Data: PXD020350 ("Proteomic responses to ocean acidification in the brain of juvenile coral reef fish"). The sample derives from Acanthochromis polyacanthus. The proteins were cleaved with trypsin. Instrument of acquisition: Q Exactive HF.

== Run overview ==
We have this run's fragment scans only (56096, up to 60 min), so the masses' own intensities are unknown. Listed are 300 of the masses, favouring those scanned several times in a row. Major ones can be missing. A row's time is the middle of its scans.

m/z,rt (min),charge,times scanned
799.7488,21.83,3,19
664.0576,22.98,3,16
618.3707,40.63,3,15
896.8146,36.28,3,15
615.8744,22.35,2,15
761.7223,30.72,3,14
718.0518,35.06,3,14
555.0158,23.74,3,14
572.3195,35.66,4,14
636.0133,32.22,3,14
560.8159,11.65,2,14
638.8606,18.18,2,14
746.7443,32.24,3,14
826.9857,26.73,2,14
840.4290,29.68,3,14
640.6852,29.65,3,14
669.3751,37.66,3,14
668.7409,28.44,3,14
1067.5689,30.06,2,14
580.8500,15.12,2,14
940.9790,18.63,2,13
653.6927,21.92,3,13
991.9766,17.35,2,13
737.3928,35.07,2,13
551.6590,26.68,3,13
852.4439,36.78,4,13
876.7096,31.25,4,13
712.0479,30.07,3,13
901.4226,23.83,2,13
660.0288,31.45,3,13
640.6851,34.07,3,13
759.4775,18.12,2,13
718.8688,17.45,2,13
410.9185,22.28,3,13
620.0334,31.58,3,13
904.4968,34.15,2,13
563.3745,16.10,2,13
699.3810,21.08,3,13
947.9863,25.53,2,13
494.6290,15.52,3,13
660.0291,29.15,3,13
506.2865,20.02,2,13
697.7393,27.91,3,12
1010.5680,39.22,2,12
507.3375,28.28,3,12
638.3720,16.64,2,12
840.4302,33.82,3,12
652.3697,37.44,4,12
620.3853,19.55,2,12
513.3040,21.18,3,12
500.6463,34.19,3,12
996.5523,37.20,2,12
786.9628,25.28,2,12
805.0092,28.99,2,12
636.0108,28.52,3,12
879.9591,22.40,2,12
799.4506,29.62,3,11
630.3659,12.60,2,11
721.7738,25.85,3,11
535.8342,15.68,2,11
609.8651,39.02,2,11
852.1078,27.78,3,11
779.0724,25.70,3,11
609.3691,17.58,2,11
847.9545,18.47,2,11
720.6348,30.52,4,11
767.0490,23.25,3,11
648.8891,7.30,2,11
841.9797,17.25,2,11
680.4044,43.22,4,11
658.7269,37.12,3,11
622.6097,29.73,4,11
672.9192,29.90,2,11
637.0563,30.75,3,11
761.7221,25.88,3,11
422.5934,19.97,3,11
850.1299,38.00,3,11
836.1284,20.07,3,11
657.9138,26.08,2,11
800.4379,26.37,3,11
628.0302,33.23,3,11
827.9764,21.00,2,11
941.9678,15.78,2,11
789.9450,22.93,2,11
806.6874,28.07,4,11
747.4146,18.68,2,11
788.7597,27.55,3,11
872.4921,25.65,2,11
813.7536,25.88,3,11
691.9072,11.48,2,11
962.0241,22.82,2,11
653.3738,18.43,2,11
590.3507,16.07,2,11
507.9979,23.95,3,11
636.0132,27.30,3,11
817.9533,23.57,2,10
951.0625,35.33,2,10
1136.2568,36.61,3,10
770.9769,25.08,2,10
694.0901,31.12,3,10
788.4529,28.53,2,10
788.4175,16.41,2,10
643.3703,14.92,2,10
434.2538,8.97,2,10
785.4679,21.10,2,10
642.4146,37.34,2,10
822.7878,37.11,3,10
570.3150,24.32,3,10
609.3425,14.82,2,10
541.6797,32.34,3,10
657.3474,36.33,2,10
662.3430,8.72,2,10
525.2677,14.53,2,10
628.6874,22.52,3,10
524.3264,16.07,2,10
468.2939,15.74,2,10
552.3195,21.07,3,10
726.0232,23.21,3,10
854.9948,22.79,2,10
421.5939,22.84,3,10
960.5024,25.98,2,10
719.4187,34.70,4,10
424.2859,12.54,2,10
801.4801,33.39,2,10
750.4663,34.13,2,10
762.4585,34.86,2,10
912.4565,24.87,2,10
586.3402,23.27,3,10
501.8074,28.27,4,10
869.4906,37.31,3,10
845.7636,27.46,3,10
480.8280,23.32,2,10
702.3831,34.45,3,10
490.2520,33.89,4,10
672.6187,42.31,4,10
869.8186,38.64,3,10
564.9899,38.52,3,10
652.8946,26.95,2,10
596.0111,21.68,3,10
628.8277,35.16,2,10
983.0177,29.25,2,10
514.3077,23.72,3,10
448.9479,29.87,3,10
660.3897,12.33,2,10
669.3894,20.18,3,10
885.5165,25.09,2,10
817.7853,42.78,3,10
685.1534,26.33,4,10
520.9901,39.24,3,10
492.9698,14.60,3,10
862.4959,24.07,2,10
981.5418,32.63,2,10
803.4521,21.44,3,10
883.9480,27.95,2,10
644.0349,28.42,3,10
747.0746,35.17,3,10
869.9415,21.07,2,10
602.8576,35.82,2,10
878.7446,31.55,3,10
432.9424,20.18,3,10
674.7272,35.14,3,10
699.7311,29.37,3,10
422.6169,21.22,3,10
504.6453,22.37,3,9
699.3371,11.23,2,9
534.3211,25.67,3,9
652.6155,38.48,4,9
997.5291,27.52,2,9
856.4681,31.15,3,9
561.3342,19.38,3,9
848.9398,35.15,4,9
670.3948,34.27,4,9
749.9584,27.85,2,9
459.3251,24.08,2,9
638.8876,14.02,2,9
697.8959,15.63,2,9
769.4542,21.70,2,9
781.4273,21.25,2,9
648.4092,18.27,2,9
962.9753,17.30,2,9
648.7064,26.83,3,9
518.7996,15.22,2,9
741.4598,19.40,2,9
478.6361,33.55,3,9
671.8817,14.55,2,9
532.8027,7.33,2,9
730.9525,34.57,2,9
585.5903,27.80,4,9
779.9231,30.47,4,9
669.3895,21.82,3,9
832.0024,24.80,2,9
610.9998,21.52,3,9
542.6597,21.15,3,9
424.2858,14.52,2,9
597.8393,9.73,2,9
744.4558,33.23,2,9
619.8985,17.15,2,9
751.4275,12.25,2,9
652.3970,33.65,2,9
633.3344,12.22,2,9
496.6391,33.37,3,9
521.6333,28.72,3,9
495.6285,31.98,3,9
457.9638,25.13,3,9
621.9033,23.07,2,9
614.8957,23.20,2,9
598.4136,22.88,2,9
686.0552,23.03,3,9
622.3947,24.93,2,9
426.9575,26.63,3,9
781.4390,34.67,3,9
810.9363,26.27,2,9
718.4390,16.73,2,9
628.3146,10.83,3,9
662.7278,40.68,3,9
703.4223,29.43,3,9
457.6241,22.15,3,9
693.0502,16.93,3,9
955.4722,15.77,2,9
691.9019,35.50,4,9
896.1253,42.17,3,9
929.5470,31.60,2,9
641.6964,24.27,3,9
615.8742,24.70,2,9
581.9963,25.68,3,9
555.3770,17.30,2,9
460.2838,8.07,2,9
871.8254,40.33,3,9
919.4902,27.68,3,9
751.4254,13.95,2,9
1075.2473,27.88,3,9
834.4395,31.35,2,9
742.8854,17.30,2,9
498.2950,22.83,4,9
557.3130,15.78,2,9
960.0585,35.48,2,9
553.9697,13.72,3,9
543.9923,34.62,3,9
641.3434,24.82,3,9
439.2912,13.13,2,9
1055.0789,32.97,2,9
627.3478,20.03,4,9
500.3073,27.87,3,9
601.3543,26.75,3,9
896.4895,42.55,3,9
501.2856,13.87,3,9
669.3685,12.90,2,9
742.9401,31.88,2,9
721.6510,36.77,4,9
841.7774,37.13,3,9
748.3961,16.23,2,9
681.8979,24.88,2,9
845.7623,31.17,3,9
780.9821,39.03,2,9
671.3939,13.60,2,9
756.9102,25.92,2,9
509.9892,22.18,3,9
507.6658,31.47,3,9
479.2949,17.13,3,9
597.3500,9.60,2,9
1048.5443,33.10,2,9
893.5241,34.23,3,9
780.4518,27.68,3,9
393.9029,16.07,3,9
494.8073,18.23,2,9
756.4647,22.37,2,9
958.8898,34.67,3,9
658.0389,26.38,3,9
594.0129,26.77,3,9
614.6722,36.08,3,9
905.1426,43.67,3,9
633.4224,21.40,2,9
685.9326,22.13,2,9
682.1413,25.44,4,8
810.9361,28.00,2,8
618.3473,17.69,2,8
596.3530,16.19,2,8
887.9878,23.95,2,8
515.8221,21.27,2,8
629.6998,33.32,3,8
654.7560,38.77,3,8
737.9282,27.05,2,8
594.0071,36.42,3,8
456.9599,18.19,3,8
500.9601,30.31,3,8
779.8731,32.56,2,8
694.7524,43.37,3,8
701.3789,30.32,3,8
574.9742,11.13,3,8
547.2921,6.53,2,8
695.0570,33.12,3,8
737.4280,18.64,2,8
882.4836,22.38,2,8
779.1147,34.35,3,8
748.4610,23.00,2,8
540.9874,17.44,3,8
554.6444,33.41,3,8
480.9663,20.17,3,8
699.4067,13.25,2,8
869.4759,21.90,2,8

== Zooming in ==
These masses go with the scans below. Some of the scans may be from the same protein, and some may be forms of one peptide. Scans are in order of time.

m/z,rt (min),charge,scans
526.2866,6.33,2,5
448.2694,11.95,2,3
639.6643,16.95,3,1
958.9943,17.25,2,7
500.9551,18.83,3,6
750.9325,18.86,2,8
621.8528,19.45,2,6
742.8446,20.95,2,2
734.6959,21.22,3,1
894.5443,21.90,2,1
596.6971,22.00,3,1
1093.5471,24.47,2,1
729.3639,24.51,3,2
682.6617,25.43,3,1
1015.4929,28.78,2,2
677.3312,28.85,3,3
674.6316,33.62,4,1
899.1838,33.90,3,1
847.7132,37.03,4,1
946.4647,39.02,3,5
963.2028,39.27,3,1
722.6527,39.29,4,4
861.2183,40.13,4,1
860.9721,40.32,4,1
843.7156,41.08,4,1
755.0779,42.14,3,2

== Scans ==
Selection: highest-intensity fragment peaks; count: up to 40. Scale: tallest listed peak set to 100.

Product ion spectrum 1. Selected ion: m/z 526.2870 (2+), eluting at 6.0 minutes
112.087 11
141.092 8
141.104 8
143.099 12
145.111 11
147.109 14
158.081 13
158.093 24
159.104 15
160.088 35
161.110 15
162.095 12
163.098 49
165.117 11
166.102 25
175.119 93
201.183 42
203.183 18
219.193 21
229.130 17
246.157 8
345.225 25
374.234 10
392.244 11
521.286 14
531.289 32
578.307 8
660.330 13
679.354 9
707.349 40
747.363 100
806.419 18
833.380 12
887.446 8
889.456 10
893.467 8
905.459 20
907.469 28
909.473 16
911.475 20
Proposed sequence: [iTRAQ8plex]-SEGEVAR, probability 0.99
Annotated peaks: 175.119 y1+ +R; 246.157 y2+ +A; 345.225 y3+ +V; 531.289 y5+ +GE; 660.330 y6+ +E; 392.244 b1+ +[iTRAQ8plex]-S; 521.286 b2+ +E; 578.307 b3+ +G; 707.349 b4+ +E; 806.419 b5+ +V; 158.093 y1-NH3+; 229.130 y2-NH3+; 679.354 a4+; 112.087 R-NH3 immonium

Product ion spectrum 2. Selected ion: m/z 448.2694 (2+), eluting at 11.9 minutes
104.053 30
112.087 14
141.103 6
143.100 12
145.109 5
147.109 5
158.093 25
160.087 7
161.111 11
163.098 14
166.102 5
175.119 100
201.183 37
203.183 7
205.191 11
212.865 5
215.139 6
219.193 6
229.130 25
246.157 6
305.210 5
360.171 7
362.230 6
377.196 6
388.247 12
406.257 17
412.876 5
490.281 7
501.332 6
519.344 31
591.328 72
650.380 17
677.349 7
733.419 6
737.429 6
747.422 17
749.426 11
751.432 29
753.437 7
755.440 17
Proposed sequence: none found

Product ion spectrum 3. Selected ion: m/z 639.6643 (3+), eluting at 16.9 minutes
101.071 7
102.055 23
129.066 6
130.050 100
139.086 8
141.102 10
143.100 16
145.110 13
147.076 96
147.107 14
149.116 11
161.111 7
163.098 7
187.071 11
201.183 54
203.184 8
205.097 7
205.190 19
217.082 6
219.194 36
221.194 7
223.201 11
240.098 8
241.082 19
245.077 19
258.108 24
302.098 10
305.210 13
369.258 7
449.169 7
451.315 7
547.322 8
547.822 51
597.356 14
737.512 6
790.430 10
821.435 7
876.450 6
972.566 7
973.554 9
Proposed sequence: [iTRAQ8plex]-K[iTRAQ8plex]QNDVFGEDEQ, probability 0.99
Annotated peaks: 147.076 y1+ +Q; 737.512 b1+ +[iTRAQ8plex]-K[iTRAQ8plex]; 369.258 b1++; 547.822 b4++ +QND; 597.356 b5++ +V; 821.435 b9++; 129.066 y1-H2O+; 130.050 y1-NH3+; 258.108 y2-H2O+; 187.071 int. GE; 205.097 int. FG; 217.082 int. ED-CO; 245.077 int. ED; 302.098 int. GED; 449.169 int. FGED; 101.071 Q immonium; 102.055 E immonium; 305.210 intact tag

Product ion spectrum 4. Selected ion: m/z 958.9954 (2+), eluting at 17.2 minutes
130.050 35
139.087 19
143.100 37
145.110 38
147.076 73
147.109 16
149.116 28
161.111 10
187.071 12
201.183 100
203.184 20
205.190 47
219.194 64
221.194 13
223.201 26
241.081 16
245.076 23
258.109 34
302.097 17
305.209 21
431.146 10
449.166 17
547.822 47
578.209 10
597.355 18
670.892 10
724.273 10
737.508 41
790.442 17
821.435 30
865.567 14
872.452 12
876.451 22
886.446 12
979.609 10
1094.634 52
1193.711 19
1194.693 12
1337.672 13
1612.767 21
Same neutral mass as scan 3, at another charge and at about the same time. Shared peaks include scan 3's b1+, b5++, b9++ and y1+.
Proposed sequence: [iTRAQ8plex]-K[iTRAQ8plex]QNDVFGEDEQ, probability 0.99
Annotated peaks: 147.076 y1+ +Q; 724.273 y6+; 737.508 b1+ +[iTRAQ8plex]-K[iTRAQ8plex]; 865.567 b2+ +Q; 979.609 b3+ +N; 1094.634 b4+ +D; 1193.711 b5+ +V; 597.355 b5++; 670.892 b6++ +F; 821.435 b9++ +GED; 130.050 y1-NH3+; 258.109 y2-H2O+; 302.097 int. GED; 449.166 int. FGED; 305.209 intact tag

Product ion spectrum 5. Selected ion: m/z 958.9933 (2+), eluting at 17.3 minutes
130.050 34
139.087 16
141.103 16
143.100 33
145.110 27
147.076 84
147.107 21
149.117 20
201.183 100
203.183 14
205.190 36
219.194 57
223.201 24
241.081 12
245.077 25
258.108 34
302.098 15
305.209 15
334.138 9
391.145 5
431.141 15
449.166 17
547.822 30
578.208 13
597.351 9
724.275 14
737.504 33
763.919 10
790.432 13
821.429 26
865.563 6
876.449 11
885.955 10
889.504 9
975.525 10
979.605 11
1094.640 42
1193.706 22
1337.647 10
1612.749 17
Same neutral mass as scan 3, in a different charge state and at about the same time. The peaks in common include scan 3's b1+, b5++, b9++ and y1+.
Proposed sequence: [iTRAQ8plex]-K[iTRAQ8plex]QNDVFGEDEQ, probability 0.99
Annotated peaks: 147.076 y1+ +Q; 391.145 y3+ +DE; 724.275 y6+ +FGE; 737.504 b1+ +[iTRAQ8plex]-K[iTRAQ8plex]; 865.563 b2+ +Q; 979.605 b3+ +N; 1094.640 b4+ +D; 1193.706 b5+ +V; 597.351 b5++; 763.919 b8++ +FGE; 821.429 b9++ +D; 885.955 b10++ +E; 130.050 y1-NH3+; 258.108 y2-H2O+; 302.098 int. GED; 334.138 int. FGE; 431.141 int. GEDE; 449.166 int. FGED; 305.209 intact tag

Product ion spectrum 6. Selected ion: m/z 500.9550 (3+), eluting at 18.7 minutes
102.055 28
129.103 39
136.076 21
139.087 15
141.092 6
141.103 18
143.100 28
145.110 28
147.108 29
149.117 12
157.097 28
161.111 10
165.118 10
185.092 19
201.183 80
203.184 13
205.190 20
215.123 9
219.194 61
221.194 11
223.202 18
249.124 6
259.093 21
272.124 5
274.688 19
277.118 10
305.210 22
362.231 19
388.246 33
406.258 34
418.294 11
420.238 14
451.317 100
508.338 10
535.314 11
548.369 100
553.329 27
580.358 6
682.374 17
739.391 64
Proposed sequence: [iTRAQ8plex]-TFEGVDPK[iTRAQ8plex], probability 0.99
Annotated peaks: 451.317 y1+ +K[iTRAQ8plex]; 548.369 y2+ +P; 274.688 y2++; 406.258 b1+ +[iTRAQ8plex]-T; 553.329 b2+ +F; 682.374 b3+ +E; 739.391 b4+ +G; 535.314 b2-H2O+; 272.124 int. GVD; 102.055 E immonium; 305.210 intact tag

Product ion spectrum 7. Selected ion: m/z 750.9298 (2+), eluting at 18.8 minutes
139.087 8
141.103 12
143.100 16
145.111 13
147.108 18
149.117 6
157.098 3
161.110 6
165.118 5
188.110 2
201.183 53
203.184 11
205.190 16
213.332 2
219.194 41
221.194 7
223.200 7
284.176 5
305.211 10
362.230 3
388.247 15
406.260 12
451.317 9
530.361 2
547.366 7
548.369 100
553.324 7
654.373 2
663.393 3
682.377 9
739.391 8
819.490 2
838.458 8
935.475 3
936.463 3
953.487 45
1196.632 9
The same neutral mass as scan 6, in a different charge state and at about the same time. The peaks in common include scan 6's b1+, b2+, b3+, b4+, y1+ and y2+.
Proposed sequence: [iTRAQ8plex]-TFEGVDPK[iTRAQ8plex], probability 0.99
Annotated peaks: 451.317 y1+ +K[iTRAQ8plex]; 548.369 y2+ +P; 663.393 y3+ +D; 819.490 y5+ +GV; 406.260 b1+ +[iTRAQ8plex]-T; 553.324 b2+ +F; 682.377 b3+ +E; 739.391 b4+ +G; 838.458 b5+ +V; 953.487 b6+ +D; 530.361 y2-H2O+; 935.475 b6-H2O+; 654.373 a3+; 157.098 int. GV; 305.211 intact tag

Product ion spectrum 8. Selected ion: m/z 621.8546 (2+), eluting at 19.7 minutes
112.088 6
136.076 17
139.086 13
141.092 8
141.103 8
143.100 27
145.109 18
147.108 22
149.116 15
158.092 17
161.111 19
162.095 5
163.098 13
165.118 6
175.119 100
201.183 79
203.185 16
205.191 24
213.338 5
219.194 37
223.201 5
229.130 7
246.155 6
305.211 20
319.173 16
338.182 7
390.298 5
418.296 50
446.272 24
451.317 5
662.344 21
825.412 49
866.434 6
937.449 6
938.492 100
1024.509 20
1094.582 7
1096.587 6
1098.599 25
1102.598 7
Proposed sequence: [iTRAQ8plex]-LYSESLAR, probability 0.99
Annotated peaks: 175.119 y1+ +R; 246.155 y2+ +A; 446.272 y4+ +SL; 662.344 y6+ +SE; 825.412 y7+ +Y; 418.296 b1+ +[iTRAQ8plex]-L; 158.092 y1-NH3+; 229.130 y2-NH3+; 390.298 a1+; 112.088 R-NH3 immonium; 136.076 Y immonium; 305.211 intact tag

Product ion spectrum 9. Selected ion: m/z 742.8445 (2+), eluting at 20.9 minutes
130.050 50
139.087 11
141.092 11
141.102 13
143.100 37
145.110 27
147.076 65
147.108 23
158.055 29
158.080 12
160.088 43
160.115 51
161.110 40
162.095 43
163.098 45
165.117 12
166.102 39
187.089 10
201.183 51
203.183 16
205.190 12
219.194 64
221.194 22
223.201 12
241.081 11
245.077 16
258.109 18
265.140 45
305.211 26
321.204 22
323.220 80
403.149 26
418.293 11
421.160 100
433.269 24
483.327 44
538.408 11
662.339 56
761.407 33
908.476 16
Relative to scan 5, this peptide measures about 432.30 Da lighter. The peaks in common include that scan's y1+. Shifted by that mass: scan 5's b2+ to 433.269 (b1+ here), b4+ to 662.339 (b3+ here), b5+ to 761.407 (b4+ here).
Proposed sequence: [iTRAQ8plex]-QNDVFGEDEQ, probability 0.99
Annotated peaks: 147.076 y1+ +Q; 433.269 b1+ +[iTRAQ8plex]-Q; 662.339 b3+ +ND; 761.407 b4+ +V; 908.476 b5+ +F; 130.050 y1-NH3+; 258.109 y2-H2O+; 305.211 intact tag

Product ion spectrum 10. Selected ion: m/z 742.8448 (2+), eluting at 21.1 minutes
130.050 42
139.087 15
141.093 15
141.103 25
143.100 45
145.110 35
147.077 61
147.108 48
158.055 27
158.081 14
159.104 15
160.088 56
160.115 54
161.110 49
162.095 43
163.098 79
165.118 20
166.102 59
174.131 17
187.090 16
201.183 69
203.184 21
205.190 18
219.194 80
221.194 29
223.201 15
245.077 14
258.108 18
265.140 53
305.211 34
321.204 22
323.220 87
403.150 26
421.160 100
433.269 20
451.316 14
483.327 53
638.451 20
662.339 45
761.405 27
The same precursor as scan 9 and at about the same time. The peaks in common include that scan's b1+, b3+, b4+ and y1+.
Proposed sequence: [iTRAQ8plex]-QNDVFGEDEQ, probability 0.90
Annotated peaks: 147.077 y1+ +Q; 433.269 b1+ +[iTRAQ8plex]-Q; 662.339 b3+ +ND; 761.405 b4+ +V; 130.050 y1-NH3+; 258.108 y2-H2O+; 305.211 intact tag

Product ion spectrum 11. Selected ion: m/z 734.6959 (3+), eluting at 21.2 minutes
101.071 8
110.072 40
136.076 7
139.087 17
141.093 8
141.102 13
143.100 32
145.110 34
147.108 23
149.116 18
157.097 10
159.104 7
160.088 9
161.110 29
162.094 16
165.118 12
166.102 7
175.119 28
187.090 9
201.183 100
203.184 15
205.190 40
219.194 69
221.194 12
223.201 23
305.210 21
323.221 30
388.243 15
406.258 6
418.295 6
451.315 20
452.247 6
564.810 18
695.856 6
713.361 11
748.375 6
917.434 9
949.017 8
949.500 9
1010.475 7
Proposed sequence: [iTRAQ8plex]-M[Oxidation]TGSDFDFENMK[iTRAQ8plex]R, probability 0.90
Annotated peaks: 175.119 y1+ +R; 564.810 y6++; 695.856 y8++ +FD; 452.247 b1+ +[iTRAQ8plex]-M[Oxidation]; 748.375 b5-CH4SO+; 1010.475 b7-CH4SO+; 713.361 prec-CH4SO+++

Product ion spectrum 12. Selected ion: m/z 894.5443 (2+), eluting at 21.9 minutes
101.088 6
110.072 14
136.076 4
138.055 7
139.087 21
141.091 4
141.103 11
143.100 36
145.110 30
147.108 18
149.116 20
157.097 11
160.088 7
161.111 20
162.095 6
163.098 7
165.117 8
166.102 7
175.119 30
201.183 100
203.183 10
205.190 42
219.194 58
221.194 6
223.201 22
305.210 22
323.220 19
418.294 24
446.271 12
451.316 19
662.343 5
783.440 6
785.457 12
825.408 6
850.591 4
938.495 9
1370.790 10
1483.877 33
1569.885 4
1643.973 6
Relative to scan 8, the neutral mass is about 545.38 Da heavier. Shared peaks include scan 8's b1+, y1+, y4+, y6+ and y7+.
Proposed sequence: [iTRAQ8plex]-IK[iTRAQ8plex]LYSESLAR, probability 0.99
Annotated peaks: 175.119 y1+ +R; 446.271 y4+ +SLA; 662.343 y6+ +SE; 825.408 y7+ +Y; 938.495 y8+ +L; 1370.790 y9+ +K[iTRAQ8plex]; 418.294 b1+ +[iTRAQ8plex]-I; 850.591 b2+ +K[iTRAQ8plex]; 136.076 Y immonium; 305.210 intact tag

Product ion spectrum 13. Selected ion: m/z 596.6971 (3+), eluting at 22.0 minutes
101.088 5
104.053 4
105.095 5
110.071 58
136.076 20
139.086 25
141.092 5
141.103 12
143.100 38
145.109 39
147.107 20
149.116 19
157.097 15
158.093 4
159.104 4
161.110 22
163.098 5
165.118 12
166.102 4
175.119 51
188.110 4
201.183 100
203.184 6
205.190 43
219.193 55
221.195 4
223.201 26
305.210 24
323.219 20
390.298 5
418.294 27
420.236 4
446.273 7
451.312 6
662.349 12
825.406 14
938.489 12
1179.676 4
The same neutral mass as scan 12, in a different charge state and at about the same time. The peaks in common include that scan's b1+, y1+, y4+, y6+, y7+ and y8+.
Proposed sequence: [iTRAQ8plex]-IK[iTRAQ8plex]LYSESLAR, probability 0.99
Annotated peaks: 175.119 y1+ +R; 446.273 y4+ +SLA; 662.349 y6+ +SE; 825.406 y7+ +Y; 938.489 y8+ +L; 418.294 b1+ +[iTRAQ8plex]-I; 158.093 y1-NH3+; 390.298 a1+; 136.076 Y immonium; 305.210 intact tag

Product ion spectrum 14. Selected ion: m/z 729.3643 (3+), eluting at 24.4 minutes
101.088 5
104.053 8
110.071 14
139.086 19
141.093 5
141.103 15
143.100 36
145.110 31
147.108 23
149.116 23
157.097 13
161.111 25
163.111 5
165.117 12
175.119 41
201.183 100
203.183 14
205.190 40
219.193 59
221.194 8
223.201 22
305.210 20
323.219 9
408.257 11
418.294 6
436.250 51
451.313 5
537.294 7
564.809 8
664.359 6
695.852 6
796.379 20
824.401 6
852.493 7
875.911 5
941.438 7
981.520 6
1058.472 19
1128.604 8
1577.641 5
Compared with scan 11, the neutral mass is about 15.99 Da lighter. Recurring here: scan 11's y1+, y6++ and y8++. Moved by the same mass: that scan's b1+ to 436.250.
Proposed sequence: [iTRAQ8plex]-MTGSDFDFENMK[iTRAQ8plex]R, probability 0.99
Annotated peaks: 175.119 y1+ +R; 852.493 y4+ +NMK[iTRAQ8plex]; 981.520 y5+ +E; 1128.604 y6+ +F; 564.809 y6++; 695.852 y8++ +FD; 875.911 y12++; 436.250 b1+ +[iTRAQ8plex]-M; 537.294 b2+ +T; 796.379 b5+ +GSD; 1058.472 b7+ +FD; 408.257 a1+; 104.053 M immonium; 305.210 intact tag

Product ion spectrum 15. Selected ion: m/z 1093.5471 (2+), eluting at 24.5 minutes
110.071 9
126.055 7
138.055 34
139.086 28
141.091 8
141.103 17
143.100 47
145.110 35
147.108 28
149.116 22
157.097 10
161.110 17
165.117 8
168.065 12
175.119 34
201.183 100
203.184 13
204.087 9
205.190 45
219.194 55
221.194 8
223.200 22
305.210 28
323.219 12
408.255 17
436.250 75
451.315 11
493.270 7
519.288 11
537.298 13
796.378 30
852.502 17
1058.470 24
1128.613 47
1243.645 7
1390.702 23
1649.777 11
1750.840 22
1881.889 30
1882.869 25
Same neutral mass as scan 14, at another charge and at about the same time. Shared peaks include that scan's b1+, b2+, b5+, b7+, y1+, y4+ and y6+.
Proposed sequence: [iTRAQ8plex]-MTGSDFDFENMK[iTRAQ8plex]R, probability 0.99
Annotated peaks: 175.119 y1+ +R; 852.502 y4+ +NMK[iTRAQ8plex]; 1128.613 y6+ +FE; 1243.645 y7+ +D; 1390.702 y8+ +F; 1649.777 y11+ +GSD; 1750.840 y12+ +T; 436.250 b1+ +[iTRAQ8plex]-M; 537.298 b2+ +T; 796.378 b5+ +GSD; 1058.470 b7+ +FD; 519.288 b2-H2O+; 408.255 a1+; 305.210 intact tag

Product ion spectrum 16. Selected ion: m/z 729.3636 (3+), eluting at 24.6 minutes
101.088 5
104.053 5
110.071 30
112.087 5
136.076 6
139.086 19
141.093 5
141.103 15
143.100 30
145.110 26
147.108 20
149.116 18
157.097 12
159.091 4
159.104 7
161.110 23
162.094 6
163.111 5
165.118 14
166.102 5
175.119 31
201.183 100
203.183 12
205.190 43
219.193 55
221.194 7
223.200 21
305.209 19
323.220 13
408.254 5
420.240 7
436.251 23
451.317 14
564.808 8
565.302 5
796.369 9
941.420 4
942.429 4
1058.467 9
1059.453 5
The same precursor as scan 14 and at about the same time. The peaks in common include that scan's b1+, b5+, b7+, y1+ and y6++.
Proposed sequence: [iTRAQ8plex]-MTGSDFDFENMK[iTRAQ8plex]R, probability 0.90
Annotated peaks: 175.119 y1+ +R; 564.808 y6++; 436.251 b1+ +[iTRAQ8plex]-M; 796.369 b5+; 1058.467 b7+ +FD; 408.254 a1+; 104.053 M immonium; 112.087 R-NH3 immonium; 305.209 intact tag

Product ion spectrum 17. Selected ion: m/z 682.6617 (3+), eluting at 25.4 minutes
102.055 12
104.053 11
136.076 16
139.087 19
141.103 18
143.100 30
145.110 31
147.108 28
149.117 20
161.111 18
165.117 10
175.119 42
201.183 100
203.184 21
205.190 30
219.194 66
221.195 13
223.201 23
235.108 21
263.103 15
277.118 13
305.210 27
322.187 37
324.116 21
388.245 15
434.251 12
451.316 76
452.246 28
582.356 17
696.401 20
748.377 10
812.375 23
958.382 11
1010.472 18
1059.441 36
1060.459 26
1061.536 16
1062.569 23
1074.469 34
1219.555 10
Proposed sequence: [iTRAQ8plex]-M[Oxidation]TGSDFDFENMK[iTRAQ8plex], probability 0.99
Annotated peaks: 451.316 y1+ +K[iTRAQ8plex]; 582.356 y2+ +M; 696.401 y3+ +N; 452.246 b1+ +[iTRAQ8plex]-M[Oxidation]; 812.375 b5+; 1074.469 b7+ +FD; 748.377 b5-CH4SO+; 1010.472 b7-CH4SO+; 102.055 E immonium; 104.053 M immonium; 305.210 intact tag

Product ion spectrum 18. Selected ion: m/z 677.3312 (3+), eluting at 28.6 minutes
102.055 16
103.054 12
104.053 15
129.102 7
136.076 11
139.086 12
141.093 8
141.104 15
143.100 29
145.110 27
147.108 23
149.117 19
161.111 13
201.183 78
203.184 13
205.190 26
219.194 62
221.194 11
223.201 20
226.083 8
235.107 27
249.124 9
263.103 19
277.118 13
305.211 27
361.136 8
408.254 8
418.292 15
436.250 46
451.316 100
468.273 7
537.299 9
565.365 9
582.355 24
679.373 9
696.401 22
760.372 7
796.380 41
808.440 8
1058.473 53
Relative to scan 17, the neutral mass is about 15.99 Da lighter. Shared peaks include scan 17's y1+, y2+ and y3+. Moved by the same mass: scan 17's b1+ to 436.250, b5+ to 796.380, b7+ to 1058.473.
Proposed sequence: [iTRAQ8plex]-MTGSDFDFENMK[iTRAQ8plex], probability 0.99
Annotated peaks: 451.316 y1+ +K[iTRAQ8plex]; 582.355 y2+ +M; 696.401 y3+ +N; 436.250 b1+ +[iTRAQ8plex]-M; 537.299 b2+ +T; 796.380 b5+ +GSD; 1058.473 b7+ +FD; 679.373 y3-NH3+; 408.254 a1+; 361.136 int. TGSD; 102.055 E immonium; 104.053 M immonium; 305.211 intact tag

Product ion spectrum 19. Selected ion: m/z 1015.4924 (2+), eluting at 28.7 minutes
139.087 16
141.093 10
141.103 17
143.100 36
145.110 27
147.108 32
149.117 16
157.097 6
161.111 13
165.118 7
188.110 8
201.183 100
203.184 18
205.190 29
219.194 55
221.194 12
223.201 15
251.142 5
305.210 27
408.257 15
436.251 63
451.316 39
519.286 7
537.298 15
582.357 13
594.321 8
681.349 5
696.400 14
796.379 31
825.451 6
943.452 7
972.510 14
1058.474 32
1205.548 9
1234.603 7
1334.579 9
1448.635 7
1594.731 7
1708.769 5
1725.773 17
The same neutral mass as scan 18, at another charge and at about the same time. Shared peaks include that scan's b1+, b2+, b5+, b7+, y1+, y2+ and y3+.
Proposed sequence: [iTRAQ8plex]-MTGSDFDFENMK[iTRAQ8plex], probability 0.99
Annotated peaks: 451.316 y1+ +K[iTRAQ8plex]; 582.357 y2+ +M; 696.400 y3+ +N; 825.451 y4+ +E; 972.510 y5+ +F; 1234.603 y7+ +FD; 1594.731 y11+; 436.251 b1+ +[iTRAQ8plex]-M; 537.298 b2+ +T; 594.321 b3+ +G; 681.349 b4+ +S; 796.379 b5+ +D; 943.452 b6+ +F; 1058.474 b7+ +D; 1205.548 b8+ +F; 1334.579 b9+ +E; 1448.635 b10+ +N; 519.286 b2-H2O+; 408.257 a1+; 305.210 intact tag

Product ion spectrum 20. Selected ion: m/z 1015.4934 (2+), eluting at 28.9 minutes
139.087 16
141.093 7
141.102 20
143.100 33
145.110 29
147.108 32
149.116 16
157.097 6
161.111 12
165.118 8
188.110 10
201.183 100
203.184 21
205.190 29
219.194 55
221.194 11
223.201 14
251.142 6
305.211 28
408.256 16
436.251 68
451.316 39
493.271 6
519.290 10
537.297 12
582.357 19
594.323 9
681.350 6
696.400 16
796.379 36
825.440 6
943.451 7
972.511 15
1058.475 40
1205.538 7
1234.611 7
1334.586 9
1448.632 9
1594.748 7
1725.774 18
Same neutral mass as scan 18, at another charge and at about the same time. Shared peaks include that scan's b1+, b2+, b5+, b7+, y1+, y2+ and y3+.
Proposed sequence: [iTRAQ8plex]-MTGSDFDFENMK[iTRAQ8plex], probability 0.99
Annotated peaks: 451.316 y1+ +K[iTRAQ8plex]; 582.357 y2+ +M; 696.400 y3+ +N; 825.440 y4+ +E; 972.511 y5+ +F; 1234.611 y7+ +FD; 1594.748 y11+; 436.251 b1+ +[iTRAQ8plex]-M; 537.297 b2+ +T; 594.323 b3+ +G; 681.350 b4+ +S; 796.379 b5+ +D; 943.451 b6+ +F; 1058.475 b7+ +D; 1205.538 b8+ +F; 1334.586 b9+ +E; 1448.632 b10+ +N; 519.290 b2-H2O+; 408.256 a1+; 305.211 intact tag

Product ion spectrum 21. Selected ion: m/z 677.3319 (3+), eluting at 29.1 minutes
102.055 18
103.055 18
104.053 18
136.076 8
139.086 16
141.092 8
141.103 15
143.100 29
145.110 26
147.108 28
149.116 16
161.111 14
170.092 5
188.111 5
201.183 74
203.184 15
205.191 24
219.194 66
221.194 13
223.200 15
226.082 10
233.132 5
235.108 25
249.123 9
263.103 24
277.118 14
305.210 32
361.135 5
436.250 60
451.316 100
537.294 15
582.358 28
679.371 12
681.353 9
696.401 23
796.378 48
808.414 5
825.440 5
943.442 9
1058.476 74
Same neutral mass as scan 20, in a different charge state and at about the same time. Shared peaks include scan 20's b4+, b5+, b6+, b7+, y1+, y2+, y3+ and y4+.
Proposed sequence: [iTRAQ8plex]-MTGSDFDFENMK[iTRAQ8plex], probability 0.99
Annotated peaks: 451.316 y1+ +K[iTRAQ8plex]; 582.358 y2+ +M; 696.401 y3+ +N; 825.440 y4+ +E; 436.250 b1+ +[iTRAQ8plex]-M; 537.294 b2+ +T; 681.353 b4+ +GS; 796.378 b5+ +D; 943.442 b6+ +F; 1058.476 b7+ +D; 679.371 y3-NH3+; 808.414 y4-NH3+; 235.108 int. DF-CO; 249.123 int. FE-CO; 263.103 int. DF; 277.118 int. FE; 361.135 int. TGSD; 102.055 E immonium; 104.053 M immonium; 305.210 intact tag

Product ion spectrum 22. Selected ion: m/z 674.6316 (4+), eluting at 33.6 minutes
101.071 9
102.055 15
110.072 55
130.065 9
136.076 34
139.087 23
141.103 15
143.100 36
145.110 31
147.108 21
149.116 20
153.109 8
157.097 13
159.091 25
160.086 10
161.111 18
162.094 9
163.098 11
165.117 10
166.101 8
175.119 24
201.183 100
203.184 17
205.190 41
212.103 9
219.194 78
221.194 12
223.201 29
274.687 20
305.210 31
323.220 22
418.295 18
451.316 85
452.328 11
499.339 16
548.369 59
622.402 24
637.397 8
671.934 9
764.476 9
Proposed sequence: [iTRAQ8plex]-K[iTRAQ8plex]FLVFVANFDENDPK[iTRAQ8plex], probability 0.90
Annotated peaks: 451.316 y1+ +K[iTRAQ8plex]; 548.369 y2+ +P; 274.687 y2++; 499.339 b3++ +[iTRAQ8plex]-K[iTRAQ8plex]FL; 622.402 b5++ +VF; 671.934 b6++ +V; 764.476 b8++ +AN; 102.055 E immonium; 305.210 intact tag

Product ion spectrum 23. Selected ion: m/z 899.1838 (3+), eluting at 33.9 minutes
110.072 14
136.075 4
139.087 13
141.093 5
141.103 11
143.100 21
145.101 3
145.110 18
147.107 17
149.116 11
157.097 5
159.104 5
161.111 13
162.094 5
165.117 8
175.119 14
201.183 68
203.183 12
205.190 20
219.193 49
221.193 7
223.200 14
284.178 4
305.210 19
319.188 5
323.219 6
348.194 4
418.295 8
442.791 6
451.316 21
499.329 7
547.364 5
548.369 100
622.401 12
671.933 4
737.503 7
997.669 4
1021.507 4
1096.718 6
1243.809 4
The same neutral mass as scan 22, in a different charge state and at about the same time. The peaks in common include that scan's b3++, b5++, b6++, y1+ and y2+.
Proposed sequence: [iTRAQ8plex]-K[iTRAQ8plex]FLVFVANFDENDPK[iTRAQ8plex], probability 0.90
Annotated peaks: 451.316 y1+ +K[iTRAQ8plex]; 548.369 y2+ +P; 1021.507 y6+; 737.503 b1+ +[iTRAQ8plex]-K[iTRAQ8plex]; 442.791 b2++ +F; 997.669 b3+ +L; 499.329 b3++; 1096.718 b4+ +V; 1243.809 b5+ +F; 622.401 b5++; 671.933 b6++ +V; 305.210 intact tag

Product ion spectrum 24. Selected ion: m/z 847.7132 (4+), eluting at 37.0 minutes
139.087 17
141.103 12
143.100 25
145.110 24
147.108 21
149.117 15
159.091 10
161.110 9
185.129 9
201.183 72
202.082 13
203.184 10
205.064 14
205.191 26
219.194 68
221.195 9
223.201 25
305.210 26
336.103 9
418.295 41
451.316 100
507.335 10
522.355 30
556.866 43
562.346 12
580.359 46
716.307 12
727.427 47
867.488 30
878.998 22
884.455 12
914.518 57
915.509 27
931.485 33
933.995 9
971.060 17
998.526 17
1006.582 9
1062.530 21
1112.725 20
Proposed sequence: [iTRAQ8plex]-IYK[iTRAQ8plex]VPSTETEALASNLMGM[Oxidation]FEK[iTRAQ8plex], probability 0.95; else [iTRAQ8plex]-IYK[iTRAQ8plex]VPSTETEALASNLM[Oxidation]GMFEK[iTRAQ8plex], probability 0.05
The site of the modification is ambiguous.
Annotated peaks, assuming the first: 451.316 y1+ +K[iTRAQ8plex]; 580.359 y2+ +E; 727.427 y3+ +F; 931.485 y5+ +GM[Oxidation]; 1062.530 y6+ +M; 418.295 b1+ +[iTRAQ8plex]-I; 507.335 b3++ +YK[iTRAQ8plex]; 1112.725 b4+ +V; 556.866 b4++; 878.998 b10++; 914.518 b11++ +A; 971.060 b12++ +L; 1006.582 b13++ +A; 562.346 y2-H2O+; 867.488 y5-CH4SO+; 998.526 y6-CH4SO+; 185.129 int. AL; 202.082 int. SN; 205.064 int. GM[Oxidation]; 336.103 int. MGM[Oxidation]; 305.210 intact tag

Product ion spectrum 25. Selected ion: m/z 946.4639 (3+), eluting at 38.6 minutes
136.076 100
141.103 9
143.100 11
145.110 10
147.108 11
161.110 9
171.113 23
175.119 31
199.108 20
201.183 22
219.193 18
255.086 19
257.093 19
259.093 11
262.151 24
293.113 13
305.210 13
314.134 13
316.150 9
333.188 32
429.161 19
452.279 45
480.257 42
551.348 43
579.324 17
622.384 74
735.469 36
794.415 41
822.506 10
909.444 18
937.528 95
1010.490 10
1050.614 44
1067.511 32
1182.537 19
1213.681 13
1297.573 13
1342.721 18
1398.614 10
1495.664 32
Proposed sequence: [iTRAQ8plex]-FVAISDLYEPTDDGTDSQVFASR, probability 0.99
Annotated peaks: 175.119 y1+ +R; 262.151 y2+ +S; 333.188 y3+ +A; 480.257 y4+ +F; 579.324 y5+ +V; 794.415 y7+ +SQ; 909.444 y8+ +D; 1010.490 y9+ +T; 1067.511 y10+ +G; 1182.537 y11+ +D; 1297.573 y12+ +D; 1398.614 y13+ +T; 1495.664 y14+ +P; 452.279 b1+ +[iTRAQ8plex]-F; 551.348 b2+ +V; 622.384 b3+ +A; 735.469 b4+ +I; 822.506 b5+ +S; 937.528 b6+ +D; 1050.614 b7+ +L; 1213.681 b8+ +Y; 1342.721 b9+ +E; 171.113 int. VA; 199.108 int. PT; 293.113 int. YE; 314.134 int. PTD; 316.150 int. ISD; 429.161 int. PTDD; 136.076 Y immonium; 305.210 intact tag

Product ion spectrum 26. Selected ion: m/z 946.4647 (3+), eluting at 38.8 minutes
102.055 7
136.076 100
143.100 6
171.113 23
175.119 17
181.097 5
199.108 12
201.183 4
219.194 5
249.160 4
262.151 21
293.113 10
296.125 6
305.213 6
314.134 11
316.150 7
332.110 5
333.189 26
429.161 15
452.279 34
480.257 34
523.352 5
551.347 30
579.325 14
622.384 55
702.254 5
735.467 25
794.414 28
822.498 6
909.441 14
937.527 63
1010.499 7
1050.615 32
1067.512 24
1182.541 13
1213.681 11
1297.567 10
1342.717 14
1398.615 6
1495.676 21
Same precursor as scan 25 and at about the same time. The peaks in common include scan 25's y7+, y8+, y9+, y10+, y11+, y12+, y13+ and y14+.
Proposed sequence: [iTRAQ8plex]-FVAISDLYEPTDDGTDSQVFASR, probability 0.99
Annotated peaks: 175.119 y1+ +R; 262.151 y2+ +S; 333.189 y3+ +A; 480.257 y4+ +F; 579.325 y5+ +V; 794.414 y7+ +SQ; 909.441 y8+ +D; 1010.499 y9+ +T; 1067.512 y10+ +G; 1182.541 y11+ +D; 1297.567 y12+ +D; 1398.615 y13+ +T; 1495.676 y14+ +P; 452.279 b1+ +[iTRAQ8plex]-F; 551.347 b2+ +V; 622.384 b3+ +A; 735.467 b4+ +I; 822.498 b5+ +S; 937.527 b6+ +D; 1050.615 b7+ +L; 1213.681 b8+ +Y; 1342.717 b9+ +E; 523.352 a2+; 171.113 int. VA; 181.097 int. PT-H2O; 199.108 int. PT; 293.113 int. YE; 296.125 int. PTD-H2O; 314.134 int. PTD; 316.150 int. ISD; 332.110 int. TDD; 429.161 int. PTDD; 102.055 E immonium; 136.076 Y immonium; 305.213 intact tag

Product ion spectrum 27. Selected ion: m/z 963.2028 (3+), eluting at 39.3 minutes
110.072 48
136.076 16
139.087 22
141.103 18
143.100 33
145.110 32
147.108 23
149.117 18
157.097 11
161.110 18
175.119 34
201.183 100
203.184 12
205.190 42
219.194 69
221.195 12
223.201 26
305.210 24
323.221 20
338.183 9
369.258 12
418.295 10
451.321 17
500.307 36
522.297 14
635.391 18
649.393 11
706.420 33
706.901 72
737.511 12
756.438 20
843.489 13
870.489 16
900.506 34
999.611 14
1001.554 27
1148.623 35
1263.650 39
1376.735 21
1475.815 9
Proposed sequence: [iTRAQ8plex]-K[iTRAQ8plex]FDLGQDVIDFTGHALALYR, probability 0.99
Annotated peaks: 175.119 y1+ +R; 338.183 y2+ +Y; 522.297 y4+ +AL; 635.391 y5+ +L; 706.420 y6+ +A; 843.489 y7+ +H; 900.506 y8+ +G; 1001.554 y9+ +T; 1148.623 y10+ +F; 1263.650 y11+ +D; 1376.735 y12+ +I; 1475.815 y13+ +V; 737.511 b1+ +[iTRAQ8plex]-K[iTRAQ8plex]; 369.258 b1++; 999.611 b3+ +FD; 500.307 b3++; 649.393 b6++ +LGQ; 706.901 b7++ +D; 756.438 b8++ +V; 870.489 b10++ +ID; 110.072 H immonium; 136.076 Y immonium; 305.210 intact tag

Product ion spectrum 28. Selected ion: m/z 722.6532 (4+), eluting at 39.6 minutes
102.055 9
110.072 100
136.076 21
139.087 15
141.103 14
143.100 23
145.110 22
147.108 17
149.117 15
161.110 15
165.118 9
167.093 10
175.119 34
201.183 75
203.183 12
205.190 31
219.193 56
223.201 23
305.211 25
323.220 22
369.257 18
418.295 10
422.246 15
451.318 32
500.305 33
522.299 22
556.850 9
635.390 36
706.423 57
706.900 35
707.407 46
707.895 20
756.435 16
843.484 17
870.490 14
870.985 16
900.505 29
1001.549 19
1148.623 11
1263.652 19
The same neutral mass as scan 27, in a different charge state and at about the same time. Recurring here: that scan's y4+, y5+, y6+, y7+, y8+, y9+, y10+ and y11+.
Proposed sequence: [iTRAQ8plex]-K[iTRAQ8plex]FDLGQDVIDFTGHALALYR, probability 0.99
Annotated peaks: 175.119 y1+ +R; 522.299 y4+ +ALY; 635.390 y5+ +L; 706.423 y6+ +A; 843.484 y7+ +H; 422.246 y7++; 900.505 y8+ +G; 1001.549 y9+ +T; 1148.623 y10+ +F; 1263.652 y11+ +D; 369.257 b1++ +[iTRAQ8plex]-K[iTRAQ8plex]; 500.305 b3++ +FD; 556.850 b4++ +L; 706.900 b7++ +GQD; 756.435 b8++ +V; 870.490 b10++ +ID; 110.072 H immonium; 136.076 Y immonium; 305.211 intact tag; 707.407 b7++ isotope; 870.985 b10++ isotope

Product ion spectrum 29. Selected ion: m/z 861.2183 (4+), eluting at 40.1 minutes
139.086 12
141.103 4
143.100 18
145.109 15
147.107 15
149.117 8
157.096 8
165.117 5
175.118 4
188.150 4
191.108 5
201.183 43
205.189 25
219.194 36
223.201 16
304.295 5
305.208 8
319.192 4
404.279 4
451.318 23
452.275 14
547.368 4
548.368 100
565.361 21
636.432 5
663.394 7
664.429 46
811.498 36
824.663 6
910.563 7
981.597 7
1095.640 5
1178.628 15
Proposed sequence: [iTRAQ8plex]-FLVFVANFDENDPK[iTRAQ8plex]TFEGVDPK[iTRAQ8plex] via the M+1 peak, probability 0.85; else [iTRAQ8plex]-FLVFVANFDEN[Deamidated]DPK[iTRAQ8plex]TFEGVDPK[iTRAQ8plex], probability 0.05
The extra dalton could be deamidation or an isotope peak.
Annotated peaks, assuming the first: 451.318 y1+ +K[iTRAQ8plex]; 548.368 y2+ +P; 663.394 y3+ +D; 452.275 b1+ +[iTRAQ8plex]-F; 565.361 b2+ +L; 664.429 b3+ +V; 811.498 b4+ +F; 910.563 b5+ +V; 981.597 b6+ +A; 1095.640 b7+ +N; 1178.628 y8-H2O+; 636.432 a3+; 157.096 int. GV; 305.208 intact tag

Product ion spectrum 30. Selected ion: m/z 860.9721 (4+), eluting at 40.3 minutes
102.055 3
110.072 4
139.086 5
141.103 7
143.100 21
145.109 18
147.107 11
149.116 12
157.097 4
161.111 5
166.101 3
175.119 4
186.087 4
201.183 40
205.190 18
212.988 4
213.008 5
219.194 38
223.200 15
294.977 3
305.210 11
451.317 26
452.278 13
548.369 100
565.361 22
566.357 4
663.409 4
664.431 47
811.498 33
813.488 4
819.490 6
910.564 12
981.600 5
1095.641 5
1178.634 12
Relative to scan 7, the neutral mass is about 1940.01 Da heavier. The peaks in common include that scan's y1+, y2+ and y5+.
Proposed sequence: [iTRAQ8plex]-FLVFVANFDENDPK[iTRAQ8plex]TFEGVDPK[iTRAQ8plex], probability 0.90
Annotated peaks: 451.317 y1+ +K[iTRAQ8plex]; 548.369 y2+ +P; 819.490 y5+ +GVD; 452.278 b1+ +[iTRAQ8plex]-F; 565.361 b2+ +L; 664.431 b3+ +V; 811.498 b4+ +F; 910.564 b5+ +V; 981.600 b6+ +A; 1095.641 b7+ +N; 1178.634 y8-H2O+; 157.097 int. GV; 186.087 int. AN; 102.055 E immonium; 305.210 intact tag

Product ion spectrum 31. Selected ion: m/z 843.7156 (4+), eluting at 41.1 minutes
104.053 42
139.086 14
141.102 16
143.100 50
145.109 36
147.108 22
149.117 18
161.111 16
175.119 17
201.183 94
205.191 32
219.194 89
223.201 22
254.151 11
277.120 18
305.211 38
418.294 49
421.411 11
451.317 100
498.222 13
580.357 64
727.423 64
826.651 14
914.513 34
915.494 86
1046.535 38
Compared with scan 24, this peptide measures about 15.99 Da lighter. Recurring here: scan 24's b1+, b11++, y1+, y2+ and y3+. Moved by the same mass: that scan's y5+ to 915.494, y6+ to 1046.535.
Proposed sequence: [iTRAQ8plex]-IYK[iTRAQ8plex]VPSTETEALASNLMGMFEK[iTRAQ8plex], probability 0.90
Annotated peaks: 451.317 y1+ +K[iTRAQ8plex]; 580.357 y2+ +E; 727.423 y3+ +F; 915.494 y5+ +GM; 1046.535 y6+ +M; 418.294 b1+ +[iTRAQ8plex]-I; 914.513 b11++; 104.053 M immonium; 305.211 intact tag

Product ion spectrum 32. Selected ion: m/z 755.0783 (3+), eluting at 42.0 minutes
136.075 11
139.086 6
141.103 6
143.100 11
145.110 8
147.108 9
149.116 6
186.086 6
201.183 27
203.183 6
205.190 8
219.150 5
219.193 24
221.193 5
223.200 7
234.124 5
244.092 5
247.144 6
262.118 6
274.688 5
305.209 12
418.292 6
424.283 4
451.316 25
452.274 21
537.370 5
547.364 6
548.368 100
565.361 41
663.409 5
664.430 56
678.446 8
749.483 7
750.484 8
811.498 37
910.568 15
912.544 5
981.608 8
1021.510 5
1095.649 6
Relative to scan 22, the neutral mass is about 432.28 Da lighter. Shared peaks include that scan's y1+, y2+ and y2++.
Proposed sequence: [iTRAQ8plex]-FLVFVANFDENDPK[iTRAQ8plex], probability 0.99
Annotated peaks: 451.316 y1+ +K[iTRAQ8plex]; 548.368 y2+ +P; 274.688 y2++; 1021.510 y6+; 452.274 b1+ +[iTRAQ8plex]-F; 565.361 b2+ +L; 664.430 b3+ +V; 811.498 b4+ +F; 910.568 b5+ +V; 981.608 b6+ +A; 1095.649 b7+ +N; 424.283 a1+; 537.370 a2+; 186.086 int. AN; 219.150 int. VF-CO; 234.124 int. NF-CO; 244.092 int. EN; 247.144 int. VF; 262.118 int. NF; 305.209 intact tag

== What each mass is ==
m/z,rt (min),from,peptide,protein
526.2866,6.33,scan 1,[iTRAQ8plex]-SEGEVAR,Rab GDP dissociation inhibitor (A0A3Q1FTE0)
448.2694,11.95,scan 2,unknown,-
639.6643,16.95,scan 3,[iTRAQ8plex]-K[iTRAQ8plex]QNDVFGEDEQ,Rab GDP dissociation inhibitor (A0A3Q1FTE0)
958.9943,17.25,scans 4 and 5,[iTRAQ8plex]-K[iTRAQ8plex]QNDVFGEDEQ,Rab GDP dissociation inhibitor (A0A3Q1FTE0)
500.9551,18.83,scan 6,[iTRAQ8plex]-TFEGVDPK[iTRAQ8plex],Rab GDP dissociation inhibitor (A0A3Q1FTE0)
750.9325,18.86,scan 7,[iTRAQ8plex]-TFEGVDPK[iTRAQ8plex],Rab GDP dissociation inhibitor (A0A3Q1FTE0)
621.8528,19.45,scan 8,[iTRAQ8plex]-LYSESLAR,Rab GDP dissociation inhibitor (A0A3Q1FTE0)
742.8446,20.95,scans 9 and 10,[iTRAQ8plex]-QNDVFGEDEQ,Rab GDP dissociation inhibitor (A0A3Q1FTE0)
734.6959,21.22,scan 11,[iTRAQ8plex]-M[Oxidation]TGSDFDFENMK[iTRAQ8plex]R,Rab GDP dissociation inhibitor (A0A3Q1FTE0)
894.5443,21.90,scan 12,[iTRAQ8plex]-IK[iTRAQ8plex]LYSESLAR,Rab GDP dissociation inhibitor (A0A3Q1FTE0)
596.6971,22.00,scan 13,[iTRAQ8plex]-IK[iTRAQ8plex]LYSESLAR,Rab GDP dissociation inhibitor (A0A3Q1FTE0)
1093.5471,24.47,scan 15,[iTRAQ8plex]-MTGSDFDFENMK[iTRAQ8plex]R,Rab GDP dissociation inhibitor (A0A3Q1FTE0)
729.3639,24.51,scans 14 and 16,[iTRAQ8plex]-MTGSDFDFENMK[iTRAQ8plex]R,Rab GDP dissociation inhibitor (A0A3Q1FTE0)
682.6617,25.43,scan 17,[iTRAQ8plex]-M[Oxidation]TGSDFDFENMK[iTRAQ8plex],Rab GDP dissociation inhibitor (A0A3Q1FTE0)
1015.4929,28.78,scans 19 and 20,[iTRAQ8plex]-MTGSDFDFENMK[iTRAQ8plex],Rab GDP dissociation inhibitor (A0A3Q1FTE0)
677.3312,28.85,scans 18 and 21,[iTRAQ8plex]-MTGSDFDFENMK[iTRAQ8plex],Rab GDP dissociation inhibitor (A0A3Q1FTE0)
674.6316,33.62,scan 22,[iTRAQ8plex]-K[iTRAQ8plex]FLVFVANFDENDPK[iTRAQ8plex],Rab GDP dissociation inhibitor (A0A3Q1FTE0)
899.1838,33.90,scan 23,[iTRAQ8plex]-K[iTRAQ8plex]FLVFVANFDENDPK[iTRAQ8plex],Rab GDP dissociation inhibitor (A0A3Q1FTE0)
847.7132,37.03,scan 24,[iTRAQ8plex]-IYK[iTRAQ8plex]VPSTETEALASNLMGM[Oxidation]FEK[iTRAQ8plex] (site uncertain),Rab GDP dissociation inhibitor (A0A3Q1FTE0)
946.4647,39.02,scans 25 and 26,[iTRAQ8plex]-FVAISDLYEPTDDGTDSQVFASR,Rab GDP dissociation inhibitor (A0A3Q1FTE0)
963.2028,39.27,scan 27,[iTRAQ8plex]-K[iTRAQ8plex]FDLGQDVIDFTGHALALYR,Rab GDP dissociation inhibitor (A0A3Q1FTE0)
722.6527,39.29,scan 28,[iTRAQ8plex]-K[iTRAQ8plex]FDLGQDVIDFTGHALALYR,Rab GDP dissociation inhibitor (A0A3Q1FTE0)
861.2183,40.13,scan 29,[iTRAQ8plex]-FLVFVANFDENDPK[iTRAQ8plex]TFEGVDPK[iTRAQ8plex] via the M+1 peak,Rab GDP dissociation inhibitor (A0A3Q1FTE0)
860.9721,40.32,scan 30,[iTRAQ8plex]-FLVFVANFDENDPK[iTRAQ8plex]TFEGVDPK[iTRAQ8plex],Rab GDP dissociation inhibitor (A0A3Q1FTE0)
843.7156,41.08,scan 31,[iTRAQ8plex]-IYK[iTRAQ8plex]VPSTETEALASNLMGMFEK[iTRAQ8plex],Rab GDP dissociation inhibitor (A0A3Q1FTE0)
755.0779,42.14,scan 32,[iTRAQ8plex]-FLVFVANFDENDPK[iTRAQ8plex],Rab GDP dissociation inhibitor (A0A3Q1FTE0)

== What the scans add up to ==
- Scans 1, 3, 4, 5, 6, 7, 8, 9, 10, 11, 12, 13, 14, 15, 16, 17, 18, 19, 20, 21, 22, 23, 24, 25, 26, 27, 28, 29, 30, 31 and 32: 14 peptides of Rab GDP dissociation inhibitor (A0A3Q1FTE0). These scans cover residues 116-137, 142-164, 174-193, 209-218, 270-276, 380-402 and 424-447 of its 447 residues.